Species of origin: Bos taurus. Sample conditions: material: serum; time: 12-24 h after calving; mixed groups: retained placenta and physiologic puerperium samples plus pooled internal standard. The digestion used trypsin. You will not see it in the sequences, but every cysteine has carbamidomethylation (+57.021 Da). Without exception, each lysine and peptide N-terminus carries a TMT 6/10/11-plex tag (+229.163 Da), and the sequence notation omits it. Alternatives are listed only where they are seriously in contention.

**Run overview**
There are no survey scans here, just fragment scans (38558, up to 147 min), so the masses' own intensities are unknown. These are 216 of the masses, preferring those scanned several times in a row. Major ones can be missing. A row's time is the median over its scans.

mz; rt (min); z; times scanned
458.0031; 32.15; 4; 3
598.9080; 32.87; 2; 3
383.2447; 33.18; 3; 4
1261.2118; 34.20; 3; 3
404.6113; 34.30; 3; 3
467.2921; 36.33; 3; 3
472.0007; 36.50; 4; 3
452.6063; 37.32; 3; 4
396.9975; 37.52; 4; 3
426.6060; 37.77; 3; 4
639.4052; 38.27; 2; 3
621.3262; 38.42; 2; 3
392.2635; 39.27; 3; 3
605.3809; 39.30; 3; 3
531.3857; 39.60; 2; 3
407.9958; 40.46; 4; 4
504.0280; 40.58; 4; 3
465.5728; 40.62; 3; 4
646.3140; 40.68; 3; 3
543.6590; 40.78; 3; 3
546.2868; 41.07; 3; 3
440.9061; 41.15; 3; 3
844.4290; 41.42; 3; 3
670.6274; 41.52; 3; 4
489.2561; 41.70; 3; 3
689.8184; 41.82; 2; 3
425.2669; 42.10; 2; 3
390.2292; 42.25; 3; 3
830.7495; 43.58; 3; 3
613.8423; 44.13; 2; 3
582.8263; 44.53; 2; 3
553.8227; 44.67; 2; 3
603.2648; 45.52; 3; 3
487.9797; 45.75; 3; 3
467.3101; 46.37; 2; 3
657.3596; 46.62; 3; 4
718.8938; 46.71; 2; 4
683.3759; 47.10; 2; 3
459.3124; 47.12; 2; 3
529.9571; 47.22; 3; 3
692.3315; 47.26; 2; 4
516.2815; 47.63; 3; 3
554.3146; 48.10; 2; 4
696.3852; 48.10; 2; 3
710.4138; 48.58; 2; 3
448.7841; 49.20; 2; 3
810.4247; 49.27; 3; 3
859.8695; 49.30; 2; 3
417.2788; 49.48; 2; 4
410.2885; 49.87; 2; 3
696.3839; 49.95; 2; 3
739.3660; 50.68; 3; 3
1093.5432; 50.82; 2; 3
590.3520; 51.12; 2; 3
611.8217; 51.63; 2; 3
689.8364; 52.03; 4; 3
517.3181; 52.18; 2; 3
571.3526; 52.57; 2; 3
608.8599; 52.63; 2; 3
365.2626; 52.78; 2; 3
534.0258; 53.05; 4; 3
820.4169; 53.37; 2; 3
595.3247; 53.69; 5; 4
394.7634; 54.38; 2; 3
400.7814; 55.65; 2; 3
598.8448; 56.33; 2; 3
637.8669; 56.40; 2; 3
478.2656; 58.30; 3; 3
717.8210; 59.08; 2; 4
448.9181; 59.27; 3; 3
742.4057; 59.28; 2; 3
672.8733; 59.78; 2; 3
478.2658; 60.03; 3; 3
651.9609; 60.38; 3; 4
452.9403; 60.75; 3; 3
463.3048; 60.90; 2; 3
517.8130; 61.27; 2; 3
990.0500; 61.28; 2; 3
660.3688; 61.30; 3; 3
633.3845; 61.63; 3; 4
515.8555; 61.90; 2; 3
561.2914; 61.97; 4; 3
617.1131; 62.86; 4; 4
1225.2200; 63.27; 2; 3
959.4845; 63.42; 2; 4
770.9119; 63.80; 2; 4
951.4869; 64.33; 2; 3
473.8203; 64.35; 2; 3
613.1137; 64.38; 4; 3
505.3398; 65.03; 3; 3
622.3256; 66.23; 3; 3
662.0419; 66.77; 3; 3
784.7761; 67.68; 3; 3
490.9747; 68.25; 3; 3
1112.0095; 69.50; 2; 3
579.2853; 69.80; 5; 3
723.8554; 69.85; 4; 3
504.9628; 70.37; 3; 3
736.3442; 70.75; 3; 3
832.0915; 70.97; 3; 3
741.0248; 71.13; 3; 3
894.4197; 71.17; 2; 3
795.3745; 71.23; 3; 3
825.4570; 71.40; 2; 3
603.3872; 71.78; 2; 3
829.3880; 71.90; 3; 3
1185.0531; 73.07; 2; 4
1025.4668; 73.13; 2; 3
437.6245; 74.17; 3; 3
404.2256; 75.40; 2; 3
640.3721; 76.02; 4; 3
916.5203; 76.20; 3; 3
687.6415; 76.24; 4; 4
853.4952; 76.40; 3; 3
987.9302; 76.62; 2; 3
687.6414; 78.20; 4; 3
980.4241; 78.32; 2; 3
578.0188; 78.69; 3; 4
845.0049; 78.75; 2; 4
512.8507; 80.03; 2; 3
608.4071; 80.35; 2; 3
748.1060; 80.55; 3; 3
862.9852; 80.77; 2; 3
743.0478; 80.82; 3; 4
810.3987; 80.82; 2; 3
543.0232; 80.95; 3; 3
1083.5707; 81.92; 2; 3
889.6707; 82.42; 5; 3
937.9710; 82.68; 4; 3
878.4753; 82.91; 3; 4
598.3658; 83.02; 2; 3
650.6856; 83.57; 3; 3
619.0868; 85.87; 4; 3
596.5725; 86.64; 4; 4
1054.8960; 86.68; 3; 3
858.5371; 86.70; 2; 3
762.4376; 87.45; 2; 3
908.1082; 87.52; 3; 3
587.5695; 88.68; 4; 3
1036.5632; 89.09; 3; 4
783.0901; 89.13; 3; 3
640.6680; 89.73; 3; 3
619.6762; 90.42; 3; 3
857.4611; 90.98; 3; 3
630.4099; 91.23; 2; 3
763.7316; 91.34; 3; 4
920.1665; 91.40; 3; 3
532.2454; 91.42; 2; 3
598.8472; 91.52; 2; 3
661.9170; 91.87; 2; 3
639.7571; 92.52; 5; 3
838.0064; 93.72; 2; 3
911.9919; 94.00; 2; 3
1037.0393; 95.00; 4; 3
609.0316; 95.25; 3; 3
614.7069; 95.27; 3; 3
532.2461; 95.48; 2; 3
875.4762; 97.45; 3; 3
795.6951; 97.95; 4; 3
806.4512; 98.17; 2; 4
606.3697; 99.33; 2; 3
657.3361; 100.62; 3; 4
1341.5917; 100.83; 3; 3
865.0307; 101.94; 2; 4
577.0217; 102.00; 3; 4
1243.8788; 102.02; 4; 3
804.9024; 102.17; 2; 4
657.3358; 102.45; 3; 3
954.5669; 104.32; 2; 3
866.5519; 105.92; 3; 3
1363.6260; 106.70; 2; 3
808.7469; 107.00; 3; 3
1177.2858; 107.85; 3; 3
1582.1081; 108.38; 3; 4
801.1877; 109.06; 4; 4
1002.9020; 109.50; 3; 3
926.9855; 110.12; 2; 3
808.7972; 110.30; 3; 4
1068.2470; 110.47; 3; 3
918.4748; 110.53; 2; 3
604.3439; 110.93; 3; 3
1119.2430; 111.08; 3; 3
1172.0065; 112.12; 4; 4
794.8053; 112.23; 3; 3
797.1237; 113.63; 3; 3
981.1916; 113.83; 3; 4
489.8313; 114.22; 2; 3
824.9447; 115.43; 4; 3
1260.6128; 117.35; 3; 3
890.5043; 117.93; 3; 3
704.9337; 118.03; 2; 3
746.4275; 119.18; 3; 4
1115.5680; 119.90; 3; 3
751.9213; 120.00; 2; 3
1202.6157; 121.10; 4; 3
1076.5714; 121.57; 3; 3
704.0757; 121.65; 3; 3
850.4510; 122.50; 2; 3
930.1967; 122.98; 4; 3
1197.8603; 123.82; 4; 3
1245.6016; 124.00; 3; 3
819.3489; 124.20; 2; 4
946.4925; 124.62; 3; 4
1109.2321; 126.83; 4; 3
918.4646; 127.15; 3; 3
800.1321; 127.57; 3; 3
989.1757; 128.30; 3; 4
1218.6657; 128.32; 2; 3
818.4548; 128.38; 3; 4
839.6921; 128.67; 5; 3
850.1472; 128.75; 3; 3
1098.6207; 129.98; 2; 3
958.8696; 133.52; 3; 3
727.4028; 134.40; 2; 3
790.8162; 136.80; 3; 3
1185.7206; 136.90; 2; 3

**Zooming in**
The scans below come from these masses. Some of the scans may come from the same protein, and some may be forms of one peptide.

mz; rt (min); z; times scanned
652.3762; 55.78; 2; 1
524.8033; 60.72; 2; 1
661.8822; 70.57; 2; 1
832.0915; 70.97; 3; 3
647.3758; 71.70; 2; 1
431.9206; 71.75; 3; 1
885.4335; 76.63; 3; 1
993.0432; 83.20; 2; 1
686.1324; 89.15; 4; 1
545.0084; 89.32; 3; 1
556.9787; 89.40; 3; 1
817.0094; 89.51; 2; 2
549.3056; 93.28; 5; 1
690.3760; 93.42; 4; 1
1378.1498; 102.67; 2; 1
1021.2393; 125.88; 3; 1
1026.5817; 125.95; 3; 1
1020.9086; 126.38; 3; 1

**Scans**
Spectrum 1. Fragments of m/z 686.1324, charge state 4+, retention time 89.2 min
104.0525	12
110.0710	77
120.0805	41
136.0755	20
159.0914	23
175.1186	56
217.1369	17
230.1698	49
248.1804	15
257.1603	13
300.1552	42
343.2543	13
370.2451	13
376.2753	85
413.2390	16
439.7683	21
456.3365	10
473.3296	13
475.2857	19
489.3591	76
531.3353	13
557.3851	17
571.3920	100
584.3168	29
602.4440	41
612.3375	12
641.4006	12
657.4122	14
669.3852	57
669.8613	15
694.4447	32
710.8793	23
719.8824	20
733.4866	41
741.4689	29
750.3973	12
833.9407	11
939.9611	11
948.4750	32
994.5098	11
Ions assigned:
- y1 +K, 376.2753
- y2 +I, 489.3591
- y3 +L, 602.4440
- y4 +M, 733.4866
- b1 +I, 343.2543
- b2 +I, 456.3365
- b3 +T, 557.3851
- b4 +H, 694.4447
- b9 2+, 612.3375
- b11 2+ +NT, 719.8824
- b13 2+ +LD, 833.9407
- b15 2+ +ND, 948.4750
- b11-H2O 2+, 710.8793
- b15-NH3 2+, 939.9611
- imm(M), 104.0525
- imm(H), 110.0710
- imm(F), 120.0805
- cleaved tag, 230.1698
Rank 1: IITHPNFNGNTLDNDIMLIK [high, 99%]

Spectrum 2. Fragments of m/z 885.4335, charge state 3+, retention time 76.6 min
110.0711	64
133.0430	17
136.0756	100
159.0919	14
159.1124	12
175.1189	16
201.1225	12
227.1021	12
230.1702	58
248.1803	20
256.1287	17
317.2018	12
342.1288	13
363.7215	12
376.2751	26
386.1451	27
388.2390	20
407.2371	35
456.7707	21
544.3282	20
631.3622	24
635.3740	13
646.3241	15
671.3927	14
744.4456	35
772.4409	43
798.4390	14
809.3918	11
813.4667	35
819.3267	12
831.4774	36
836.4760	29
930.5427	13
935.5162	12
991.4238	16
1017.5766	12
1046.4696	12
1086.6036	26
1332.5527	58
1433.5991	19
Ions assigned:
- y1 +R, 175.1189
- b1 +S, 317.2018
- b3 +QV, 544.3282
- b4 +S, 631.3622
- b5 +L, 744.4456
- b6 +S, 831.4774
- b7 +V, 930.5427
- b8 +S, 1017.5766
- y11-H2O, 1332.5527
- y12-H2O, 1433.5991
- b6-H2O, 813.4667
- b9-H2O, 1086.6036
- internal SL, 201.1225
- imm(C(cam)), 133.0430
- imm(Y), 136.0756
- cleaved tag, 230.1702
Rank 1: SQVSLSVSSVTTEDTATYYCAR [low, 40%]

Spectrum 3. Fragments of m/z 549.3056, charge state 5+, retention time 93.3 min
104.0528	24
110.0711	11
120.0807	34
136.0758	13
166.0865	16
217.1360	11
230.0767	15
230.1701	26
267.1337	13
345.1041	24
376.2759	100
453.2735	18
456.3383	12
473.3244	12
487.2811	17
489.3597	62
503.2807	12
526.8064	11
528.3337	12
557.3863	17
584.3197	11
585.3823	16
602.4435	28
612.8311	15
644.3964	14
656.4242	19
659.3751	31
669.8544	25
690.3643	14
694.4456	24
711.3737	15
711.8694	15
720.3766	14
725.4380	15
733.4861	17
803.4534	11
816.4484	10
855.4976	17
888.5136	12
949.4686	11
Compared with scan 1, the neutral mass is about 0.99 Da heavier. Shared peaks include that scan's b2, b3, b4, y1, y2, y3 and y4. Shifted by that mass, divided by the ion's charge: scan 1's b9 2+ to 612.8311, b11 2+ to 720.3766.
Ions assigned:
- y1 +K, 376.2759
- y2 +I, 489.3597
- y3 +L, 602.4435
- y4 +M, 733.4861
- b2 +II, 456.3383
- b3 +T, 557.3863
- b4 +H, 694.4456
- b6 2+ +PN, 453.2735
- b7 2+ +F, 526.8064
- b8 2+ +N(+0.98), 584.3197
- b9 2+ +G, 612.8311
- b10 2+ +N, 669.8544
- b11 2+ +T, 720.3766
- b6-NH3, 888.5136
- b11-H2O 2+, 711.3737
- b11-NH3 2+, 711.8694
- internal DN, 230.0767
- internal DND, 345.1041
- imm(M), 104.0528
- imm(H), 110.0711
- imm(F), 120.0807
- cleaved tag, 230.1701
Rank 1: IITHPNFN(+0.98)GNTLDNDIMLIK [high, 98%]

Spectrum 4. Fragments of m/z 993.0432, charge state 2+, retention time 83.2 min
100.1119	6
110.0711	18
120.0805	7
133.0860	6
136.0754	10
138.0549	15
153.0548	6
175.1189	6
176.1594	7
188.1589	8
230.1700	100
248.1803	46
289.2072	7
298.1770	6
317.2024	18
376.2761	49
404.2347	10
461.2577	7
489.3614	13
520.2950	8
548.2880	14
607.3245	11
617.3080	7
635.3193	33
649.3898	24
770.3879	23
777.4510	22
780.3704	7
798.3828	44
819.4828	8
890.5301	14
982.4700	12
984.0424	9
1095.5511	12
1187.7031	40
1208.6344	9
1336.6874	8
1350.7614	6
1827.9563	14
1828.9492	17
Ions assigned:
- y1 +K, 376.2761
- y2 +L, 489.3614
- y3 +C, 649.3898
- y4 +Q, 777.4510
- y5 +L, 890.5301
- y8 +PSL, 1187.7031
- y9 +Y, 1350.7614
- b1 +S, 317.2024
- b2 +S, 404.2347
- b3 +G, 461.2577
- b4 +S, 548.2880
- b5 +S, 635.3193
- b6 +Y, 798.3828
- b8 +PS, 982.4700
- b9 +L, 1095.5511
- b10 +L, 1208.6344
- b11 +Q, 1336.6874
- b5-H2O, 617.3080
- b6-H2O, 780.3704
- a1, 289.2072
- a4, 520.2950
- a5, 607.3245
- a6, 770.3879
- prec-H2O 2+, 984.0424
- internal PSL, 298.1770
- imm(Y), 136.0754
- cleaved tag, 230.1700
Rank 1: SSGSSYPSLLQCLK [high, 99%]

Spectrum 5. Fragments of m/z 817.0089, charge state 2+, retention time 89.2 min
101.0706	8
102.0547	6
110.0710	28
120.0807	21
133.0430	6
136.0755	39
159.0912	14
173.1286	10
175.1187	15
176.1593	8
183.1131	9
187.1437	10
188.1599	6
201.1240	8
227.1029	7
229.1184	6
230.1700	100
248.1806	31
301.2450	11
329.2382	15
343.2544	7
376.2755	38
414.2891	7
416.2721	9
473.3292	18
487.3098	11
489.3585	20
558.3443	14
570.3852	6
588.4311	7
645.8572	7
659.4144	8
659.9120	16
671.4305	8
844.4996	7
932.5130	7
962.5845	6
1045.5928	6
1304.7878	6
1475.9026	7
Ions assigned:
- y1 +K, 376.2755
- y2 +L, 489.3585
- y3 +V, 588.4311
- y6 +CTL, 962.5845
- y10, 1304.7878
- b1 +V, 329.2382
- b2 +S, 416.2721
- b3 +A, 487.3098
- b4 +A, 558.3443
- b5 +L, 671.4305
- b7 +CT, 932.5130
- b8 +L, 1045.5928
- a1, 301.2450
- imm(C(cam)), 133.0430
- cleaved tag, 230.1700
Rank 1: VSAALCTLVLK [high, 99%]

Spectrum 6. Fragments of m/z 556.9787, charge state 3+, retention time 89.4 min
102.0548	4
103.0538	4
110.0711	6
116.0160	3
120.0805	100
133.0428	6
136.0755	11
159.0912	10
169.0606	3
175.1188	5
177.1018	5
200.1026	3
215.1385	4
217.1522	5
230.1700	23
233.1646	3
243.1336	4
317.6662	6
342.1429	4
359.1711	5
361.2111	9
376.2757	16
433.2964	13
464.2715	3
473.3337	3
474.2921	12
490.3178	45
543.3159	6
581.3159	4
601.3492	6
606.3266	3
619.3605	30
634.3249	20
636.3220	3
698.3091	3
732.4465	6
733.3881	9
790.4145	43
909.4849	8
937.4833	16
Ions assigned:
- y1 +K, 376.2757
- y2 +G, 433.2964
- y2 2+, 217.1522
- y3 +G, 490.3178
- y4 +E, 619.3605
- y5 +L, 732.4465
- b1 +M, 361.2111
- b2 +I, 474.2921
- b3 +C, 634.3249
- b4 +V, 733.3881
- b5 +G, 790.4145
- b6 +F, 937.4833
- y4-H2O, 601.3492
- a3, 606.3266
- a6, 909.4849
- internal LE-CO, 215.1385
- internal LE, 243.1336
- imm(E), 102.0548
- imm(F), 120.0805
- imm(C(cam)), 133.0428
- cleaved tag, 230.1700
Rank 1: MICVGFLEGGK [high, 99%]

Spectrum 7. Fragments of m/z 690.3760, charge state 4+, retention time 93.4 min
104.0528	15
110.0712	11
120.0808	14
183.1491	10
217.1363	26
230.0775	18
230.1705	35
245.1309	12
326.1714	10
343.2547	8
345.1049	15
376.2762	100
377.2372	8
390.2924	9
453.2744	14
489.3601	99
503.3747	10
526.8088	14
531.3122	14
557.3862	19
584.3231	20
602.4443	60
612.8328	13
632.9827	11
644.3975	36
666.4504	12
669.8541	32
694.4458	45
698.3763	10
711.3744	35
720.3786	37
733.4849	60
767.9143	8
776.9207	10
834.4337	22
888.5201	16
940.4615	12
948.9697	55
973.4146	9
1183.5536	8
Compared with scan 3, the neutral mass is about 15.98 Da heavier. Shared peaks include that scan's b7 2+, b8 2+, b9 2+, b10 2+, b11 2+, y1, y2 and y3.
Ions assigned:
- y1 +K, 376.2762
- y2 +I, 489.3601
- y3 +L, 602.4443
- y11 2+, 767.9143
- b1 +I, 343.2547
- b3 +IT, 557.3862
- b4 +H, 694.4458
- b6 2+ +PN, 453.2744
- b7 2+ +F, 526.8088
- b8 2+ +N(+0.98), 584.3231
- b9 2+ +G, 612.8328
- b10 2+ +N, 669.8541
- b11 2+ +T, 720.3786
- b12 2+ +L, 776.9207
- b13 2+ +D, 834.4337
- b15 2+ +ND, 948.9697
- b6-NH3, 888.5201
- b11-H2O 2+, 711.3744
- b15-NH3 2+, 940.4615
- a4, 666.4504
- internal DN, 230.0775
- internal DND, 345.1049
- imm(M), 104.0528
- imm(H), 110.0712
- imm(F), 120.0808
- cleaved tag, 230.1705
Rank 1: IITHPNFN(+0.98)GNTLDNDIM(+15.99)LIK [high, 98%]

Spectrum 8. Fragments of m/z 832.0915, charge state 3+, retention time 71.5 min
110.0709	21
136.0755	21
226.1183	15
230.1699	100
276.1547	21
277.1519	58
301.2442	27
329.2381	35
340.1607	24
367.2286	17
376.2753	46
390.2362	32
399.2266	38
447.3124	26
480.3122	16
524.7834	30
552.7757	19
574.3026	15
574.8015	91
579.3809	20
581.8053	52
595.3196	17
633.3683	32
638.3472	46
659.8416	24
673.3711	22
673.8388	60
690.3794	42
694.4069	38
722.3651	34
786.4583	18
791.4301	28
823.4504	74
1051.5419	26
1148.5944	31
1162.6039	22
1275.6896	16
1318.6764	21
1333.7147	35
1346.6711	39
Ions assigned:
- y1 +K, 376.2753
- y4 +GPC, 690.3794
- y5 +T, 791.4301
- y7 +PY, 1051.5419
- y8 +P, 1148.5944
- y8 2+, 574.8015
- b5 2+, 399.2266
- b7 2+ +FC, 552.7757
- b9 +LE, 1346.6711
- b9 2+, 673.8388
- b10 2+ +P, 722.3651
- a9, 1318.6764
- imm(Y), 136.0755
- cleaved tag, 230.1699
Rank 1: AQRPDFCLEPPYTGPCK [high, 99%]

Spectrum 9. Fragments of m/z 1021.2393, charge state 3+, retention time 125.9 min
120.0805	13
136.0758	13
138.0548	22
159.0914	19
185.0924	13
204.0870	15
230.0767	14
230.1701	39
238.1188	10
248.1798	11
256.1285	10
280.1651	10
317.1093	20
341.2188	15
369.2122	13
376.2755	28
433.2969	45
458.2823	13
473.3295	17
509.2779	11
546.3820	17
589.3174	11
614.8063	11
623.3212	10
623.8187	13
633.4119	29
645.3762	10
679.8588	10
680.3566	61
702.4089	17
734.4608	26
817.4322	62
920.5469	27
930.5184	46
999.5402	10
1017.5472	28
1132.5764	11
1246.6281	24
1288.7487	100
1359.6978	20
Ions assigned:
- y1 +K, 376.2755
- y2 +G, 433.2969
- y3 +L, 546.3820
- y4 +S, 633.4119
- y5 +T, 734.4608
- y6 +W, 920.5469
- y10, 1288.7487
- b2 +LD, 458.2823
- b3 +M, 589.3174
- b4 +L, 702.4089
- b5 +D, 817.4322
- b6 +L, 930.5184
- b7 +S, 1017.5472
- b8 +N(+0.98), 1132.5764
- b9 +N, 1246.6281
- b10 +L, 1359.6978
- b7-H2O, 999.5402
- internal N(+0.98)N, 230.0767
- internal PTG-H2O, 238.1188
- internal PTG, 256.1285
- internal SN(+0.98)N, 317.1093
- internal NLL, 341.2188
- internal PTGL, 369.2122
- imm(W), 159.0914
- cleaved tag, 230.1701
Rank 1: LDMLDLSN(+0.98)NLLTTVPTGLWTSLGK [fairly high, 95%]

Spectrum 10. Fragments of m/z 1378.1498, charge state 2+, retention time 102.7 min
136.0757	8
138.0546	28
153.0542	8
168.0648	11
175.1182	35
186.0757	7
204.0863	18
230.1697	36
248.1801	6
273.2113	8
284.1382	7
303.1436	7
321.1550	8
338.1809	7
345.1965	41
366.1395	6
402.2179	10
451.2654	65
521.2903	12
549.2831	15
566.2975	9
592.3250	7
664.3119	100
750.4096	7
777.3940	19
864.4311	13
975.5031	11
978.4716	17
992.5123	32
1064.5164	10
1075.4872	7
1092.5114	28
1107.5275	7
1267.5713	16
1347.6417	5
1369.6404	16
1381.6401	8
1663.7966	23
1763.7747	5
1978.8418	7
Ions assigned:
- y1 +R, 175.1182
- y2 +Y, 338.1809
- y3 +L, 451.2654
- y4 +D, 566.2975
- y6 +LA, 750.4096
- y8 +QN, 992.5123
- y9 +D, 1107.5275
- y10 +C, 1267.5713
- y13 +PWI, 1663.7966
- b1 +D, 345.1965
- b2 +G, 402.2179
- b3 +F, 549.2831
- b4 +D, 664.3119
- b5 +I, 777.3940
- b6 +S, 864.4311
- b7 +N, 978.4716
- b8 +N, 1092.5114
- b13, 1763.7747
- y2-NH3, 321.1550
- b8-NH3, 1075.4872
- a3, 521.2903
- a8, 1064.5164
- prec-NH3 2+, 1369.6404
- internal PW, 284.1382
- imm(Y), 136.0757
- cleaved tag, 230.1697
Rank 1: DGFDISNNPWICDQNLADLYR [high, 99%]

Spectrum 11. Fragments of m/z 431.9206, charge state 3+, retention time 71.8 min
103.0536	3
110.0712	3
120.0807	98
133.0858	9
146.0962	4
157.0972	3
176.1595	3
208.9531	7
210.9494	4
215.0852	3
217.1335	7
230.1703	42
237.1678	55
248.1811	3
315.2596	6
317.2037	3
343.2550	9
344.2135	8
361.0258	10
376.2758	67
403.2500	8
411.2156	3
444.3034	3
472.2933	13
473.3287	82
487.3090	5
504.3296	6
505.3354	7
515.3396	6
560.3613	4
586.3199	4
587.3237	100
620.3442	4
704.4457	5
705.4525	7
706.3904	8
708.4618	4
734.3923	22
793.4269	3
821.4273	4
Ions assigned:
- y1 +K, 376.2758
- y2 +P, 473.3287
- y2 2+, 237.1678
- y3 +S, 560.3613
- b1 +L, 343.2550
- b2 +E, 472.2933
- b3 +D, 587.3237
- b4 +F, 734.3923
- b5 +S, 821.4273
- a1, 315.2596
- a2, 444.3034
- a5, 793.4269
- imm(F), 120.0807
- cleaved tag, 230.1703
Rank 1: LEDFSPK [high, 99%]

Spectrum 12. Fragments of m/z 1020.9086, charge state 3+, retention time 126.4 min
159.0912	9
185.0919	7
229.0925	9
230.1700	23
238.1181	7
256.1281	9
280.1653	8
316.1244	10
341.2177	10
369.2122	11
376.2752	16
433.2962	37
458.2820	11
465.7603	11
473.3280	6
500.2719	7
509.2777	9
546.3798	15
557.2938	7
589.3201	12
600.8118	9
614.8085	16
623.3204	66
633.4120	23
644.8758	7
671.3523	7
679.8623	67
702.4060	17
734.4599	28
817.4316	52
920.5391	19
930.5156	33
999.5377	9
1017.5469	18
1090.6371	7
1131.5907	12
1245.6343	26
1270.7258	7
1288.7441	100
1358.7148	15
Compared with scan 9, the neutral mass is about 0.99 Da lighter. Recurring here: scan 9's b7, y1, y2, y3, y4, y5, y6 and y10. Shifted by that mass: scan 9's b8 to 1131.5907, b9 to 1245.6343, b10 to 1358.7148.
Ions assigned:
- y1 +K, 376.2752
- y2 +G, 433.2962
- y3 +L, 546.3798
- y4 +S, 633.4120
- y5 +T, 734.4599
- y6 +W, 920.5391
- y8 +GL, 1090.6371
- y10 +PT, 1288.7441
- y10 2+, 644.8758
- b2 +LD, 458.2820
- b3 +M, 589.3201
- b4 +L, 702.4060
- b5 +D, 817.4316
- b6 +L, 930.5156
- b7 +S, 1017.5469
- b8 +N, 1131.5907
- b9 +N, 1245.6343
- b10 +L, 1358.7148
- y10-H2O, 1270.7258
- b7-H2O, 999.5377
- internal NN, 229.0925
- internal PTG-H2O, 238.1181
- internal PTG, 256.1281
- internal SNN, 316.1244
- internal NLL, 341.2177
- internal PTGL, 369.2122
- imm(W), 159.0912
- cleaved tag, 230.1700
Rank 1: LDMLDLSNNLLTTVPTGLWTSLGK [high, 99%]

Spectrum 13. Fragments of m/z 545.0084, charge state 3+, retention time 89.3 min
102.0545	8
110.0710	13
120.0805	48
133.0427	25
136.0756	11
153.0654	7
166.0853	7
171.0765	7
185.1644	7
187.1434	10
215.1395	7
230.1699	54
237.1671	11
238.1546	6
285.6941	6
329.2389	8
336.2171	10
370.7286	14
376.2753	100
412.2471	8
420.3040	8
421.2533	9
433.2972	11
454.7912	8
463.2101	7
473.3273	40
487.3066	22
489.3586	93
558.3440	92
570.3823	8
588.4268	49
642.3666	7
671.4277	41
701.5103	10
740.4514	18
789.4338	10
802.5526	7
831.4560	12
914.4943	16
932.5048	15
The same neutral mass as scan 5, in a different charge state and at about the same time. Recurring here: scan 5's b1, b3, b4, b5, b7, y1, y2 and y3.
Ions assigned:
- y1 +K, 376.2753
- y2 +L, 489.3586
- y3 +V, 588.4268
- y4 +L, 701.5103
- y5 +T, 802.5526
- b1 +V, 329.2389
- b3 +SA, 487.3066
- b4 +A, 558.3440
- b5 +L, 671.4277
- b6 +C, 831.4560
- b7 +T, 932.5048
- b7-H2O, 914.4943
- internal TL-CO, 187.1434
- internal TL, 215.1395
- imm(C(cam)), 133.0427
- cleaved tag, 230.1699
Rank 1: VSAALCTLVLK [high, 99%]

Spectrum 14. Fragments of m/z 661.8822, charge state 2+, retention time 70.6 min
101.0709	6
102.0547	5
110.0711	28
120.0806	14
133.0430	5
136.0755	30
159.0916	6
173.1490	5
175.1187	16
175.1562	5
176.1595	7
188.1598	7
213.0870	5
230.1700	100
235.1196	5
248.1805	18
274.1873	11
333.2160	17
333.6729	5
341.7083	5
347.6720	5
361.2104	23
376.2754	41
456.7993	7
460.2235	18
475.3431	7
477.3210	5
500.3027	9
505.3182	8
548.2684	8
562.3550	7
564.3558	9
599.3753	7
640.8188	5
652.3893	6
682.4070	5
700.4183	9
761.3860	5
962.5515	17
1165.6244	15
Ions assigned:
- y1 +K, 376.2754
- y2 +V, 475.3431
- y6, 962.5515
- b1 +M, 361.2104
- y4-H2O, 700.4183
- a1, 333.2160
- imm(E), 102.0547
- imm(F), 120.0806
- cleaved tag, 230.1700
Rank 1: MPFNEVK [fairly high, 95%]

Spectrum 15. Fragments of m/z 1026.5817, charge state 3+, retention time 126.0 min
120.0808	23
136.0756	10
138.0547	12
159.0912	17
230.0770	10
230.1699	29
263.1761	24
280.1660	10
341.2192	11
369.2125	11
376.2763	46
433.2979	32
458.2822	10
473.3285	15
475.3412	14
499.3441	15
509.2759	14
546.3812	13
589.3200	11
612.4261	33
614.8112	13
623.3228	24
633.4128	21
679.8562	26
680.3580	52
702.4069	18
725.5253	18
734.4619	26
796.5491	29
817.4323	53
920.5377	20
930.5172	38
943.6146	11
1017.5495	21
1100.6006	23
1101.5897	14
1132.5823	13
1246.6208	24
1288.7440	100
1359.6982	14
Ions assigned:
- y1 +K, 376.2763
- y2 +G, 433.2979
- y3 +L, 546.3812
- y4 +S, 633.4128
- y5 +T, 734.4619
- y6 +W, 920.5377
- b2 +LD, 458.2822
- b3 +M, 589.3200
- b4 +L, 702.4069
- b5 +D, 817.4323
- b6 +L, 930.5172
- b7 +S, 1017.5495
- internal NLL, 341.2192
- imm(W), 159.0912
- cleaved tag, 230.1699
Rank 1: LDMLDLSNNLLTTVP(+15.99)TGLWTSLGK at M+1 [fairly high, 85%]

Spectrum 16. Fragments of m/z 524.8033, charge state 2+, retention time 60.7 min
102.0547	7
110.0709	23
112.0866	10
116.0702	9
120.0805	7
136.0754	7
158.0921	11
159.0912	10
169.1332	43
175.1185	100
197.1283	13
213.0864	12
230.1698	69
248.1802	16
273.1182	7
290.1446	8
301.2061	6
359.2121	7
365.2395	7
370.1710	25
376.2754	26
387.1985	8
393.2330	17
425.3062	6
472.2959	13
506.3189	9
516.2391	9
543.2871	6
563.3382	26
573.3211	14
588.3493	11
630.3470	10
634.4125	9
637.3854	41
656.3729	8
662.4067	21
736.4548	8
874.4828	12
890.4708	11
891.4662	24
Ions assigned:
- y1 +R, 175.1185
- y2 +D, 290.1446
- y3 +P, 387.1985
- y5 +GV, 543.2871
- y6 +I, 656.3729
- b1 +Y, 393.2330
- b2 +I, 506.3189
- b3 +G, 563.3382
- b4 +V, 662.4067
- b6 +PD, 874.4828
- y1-NH3, 158.0921
- y2-NH3, 273.1182
- y3-NH3, 370.1710
- a1, 365.2395
- a4, 634.4125
- imm(R-NH3), 112.0866
- imm(Y), 136.0754
- cleaved tag, 230.1698
Rank 1: YIGVPDR [high, 99%]

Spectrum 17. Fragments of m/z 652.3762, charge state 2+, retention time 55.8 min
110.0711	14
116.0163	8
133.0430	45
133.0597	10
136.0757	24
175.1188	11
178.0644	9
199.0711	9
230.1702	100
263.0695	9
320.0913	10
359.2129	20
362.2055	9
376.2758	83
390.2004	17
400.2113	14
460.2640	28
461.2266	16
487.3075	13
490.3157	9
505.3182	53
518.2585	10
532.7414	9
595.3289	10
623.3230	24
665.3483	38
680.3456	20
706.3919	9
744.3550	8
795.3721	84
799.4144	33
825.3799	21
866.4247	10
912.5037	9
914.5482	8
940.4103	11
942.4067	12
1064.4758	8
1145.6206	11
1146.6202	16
Ions assigned:
- y1 +K, 376.2758
- y7, 914.5482
- b1 +C, 390.2004
- b3 +AG, 518.2585
- b5 +PE, 744.3550
- a1, 362.2055
- imm(C(cam)), 133.0430
- cleaved tag, 230.1702
Rank 1: CAGPEALK [high, 98%]

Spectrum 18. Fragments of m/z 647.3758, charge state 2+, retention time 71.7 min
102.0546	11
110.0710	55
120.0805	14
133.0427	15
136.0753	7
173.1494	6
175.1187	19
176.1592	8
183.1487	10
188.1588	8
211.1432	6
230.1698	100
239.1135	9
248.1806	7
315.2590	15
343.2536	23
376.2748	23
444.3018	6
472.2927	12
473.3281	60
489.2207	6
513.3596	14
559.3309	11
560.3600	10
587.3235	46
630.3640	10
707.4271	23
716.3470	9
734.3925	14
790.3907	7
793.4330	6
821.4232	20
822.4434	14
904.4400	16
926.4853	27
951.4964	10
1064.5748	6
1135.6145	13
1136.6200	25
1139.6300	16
Same neutral mass as scan 11, at another charge and at about the same time. Recurring here: that scan's b1, b2, b3, b4, b5, y1, y2 and y3.
Ions assigned:
- y1 +K, 376.2748
- y2 +P, 473.3281
- y3 +S, 560.3600
- y4 +F, 707.4271
- y6 +ED, 951.4964
- b1 +L, 343.2536
- b2 +E, 472.2927
- b3 +D, 587.3235
- b4 +F, 734.3925
- b5 +S, 821.4232
- a1, 315.2590
- a2, 444.3018
- a3, 559.3309
- a5, 793.4330
- imm(E), 102.0546
- imm(F), 120.0805
- cleaved tag, 230.1698
Rank 1: LEDFSPK [high, 99%]
Another precursor seems to contribute: TVEACNLPIVQGPCR, charge 3, m/z 648.34; its peaks: y1 175.1187, y4 489.2207, b4 630.3640, y6 716.3470, b5 790.3907, b6 904.4400, y8 926.4853

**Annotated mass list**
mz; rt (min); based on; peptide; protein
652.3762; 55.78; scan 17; CAGPEALK; LRG1
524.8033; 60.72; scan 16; YIGVPDR; -
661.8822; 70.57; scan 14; MPFNEVK; MBL
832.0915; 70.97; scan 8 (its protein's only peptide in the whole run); AQRPDFCLEPPYTGPCK; Pancreatic trypsin inhibitor (P00974) (rests on one peptide)
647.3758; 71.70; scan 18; LEDFSPK; LRG1
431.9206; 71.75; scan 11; LEDFSPK; LRG1
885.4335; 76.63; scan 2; SQVSLSVSSVTTEDTATYYCAR (only a guess); -
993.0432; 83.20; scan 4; SSGSSYPSLLQCLK; Trypsin (P00761) of Sus scrofa, a contaminant
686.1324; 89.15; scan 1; IITHPNFNGNTLDNDIMLIK; Trypsin (P00761) of Sus scrofa, a contaminant
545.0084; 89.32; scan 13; VSAALCTLVLK; LRG1
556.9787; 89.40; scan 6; MICVGFLEGGK; Trypsin (P00761) of Sus scrofa, a contaminant
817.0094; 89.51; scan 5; VSAALCTLVLK; LRG1
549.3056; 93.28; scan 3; IITHPNFN(+0.98)GNTLDNDIMLIK; Trypsin (P00761) of Sus scrofa, a contaminant
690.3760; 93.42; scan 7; IITHPNFN(+0.98)GNTLDNDIM(+15.99)LIK; Trypsin (P00761) of Sus scrofa, a contaminant
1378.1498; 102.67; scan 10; DGFDISNNPWICDQNLADLYR; LRG1
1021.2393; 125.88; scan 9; LDMLDLSN(+0.98)NLLTTVPTGLWTSLGK; LRG1
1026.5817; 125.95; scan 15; LDMLDLSNNLLTTVP(+15.99)TGLWTSLGK at M+1; LRG1
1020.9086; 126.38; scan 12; LDMLDLSNNLLTTVPTGLWTSLGK; LRG1

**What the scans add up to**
- Scans 1, 3, 4, 6 and 7: 3 peptides of Trypsin (P00761, Sus scrofa), a common contaminant. These scans cover residues 78-97, 134-147 and 168-178 of its 231 residues.
- Scans 5, 9, 10, 11, 12, 13, 15, 17 and 18: 5 peptides of Leucine rich alpha-2-glycoprotein 1 (LRG1, A0AAA9TBW3). These scans cover residues 116-122, 150-160, 274-297, 304-324 and 341-348 of its 359 residues.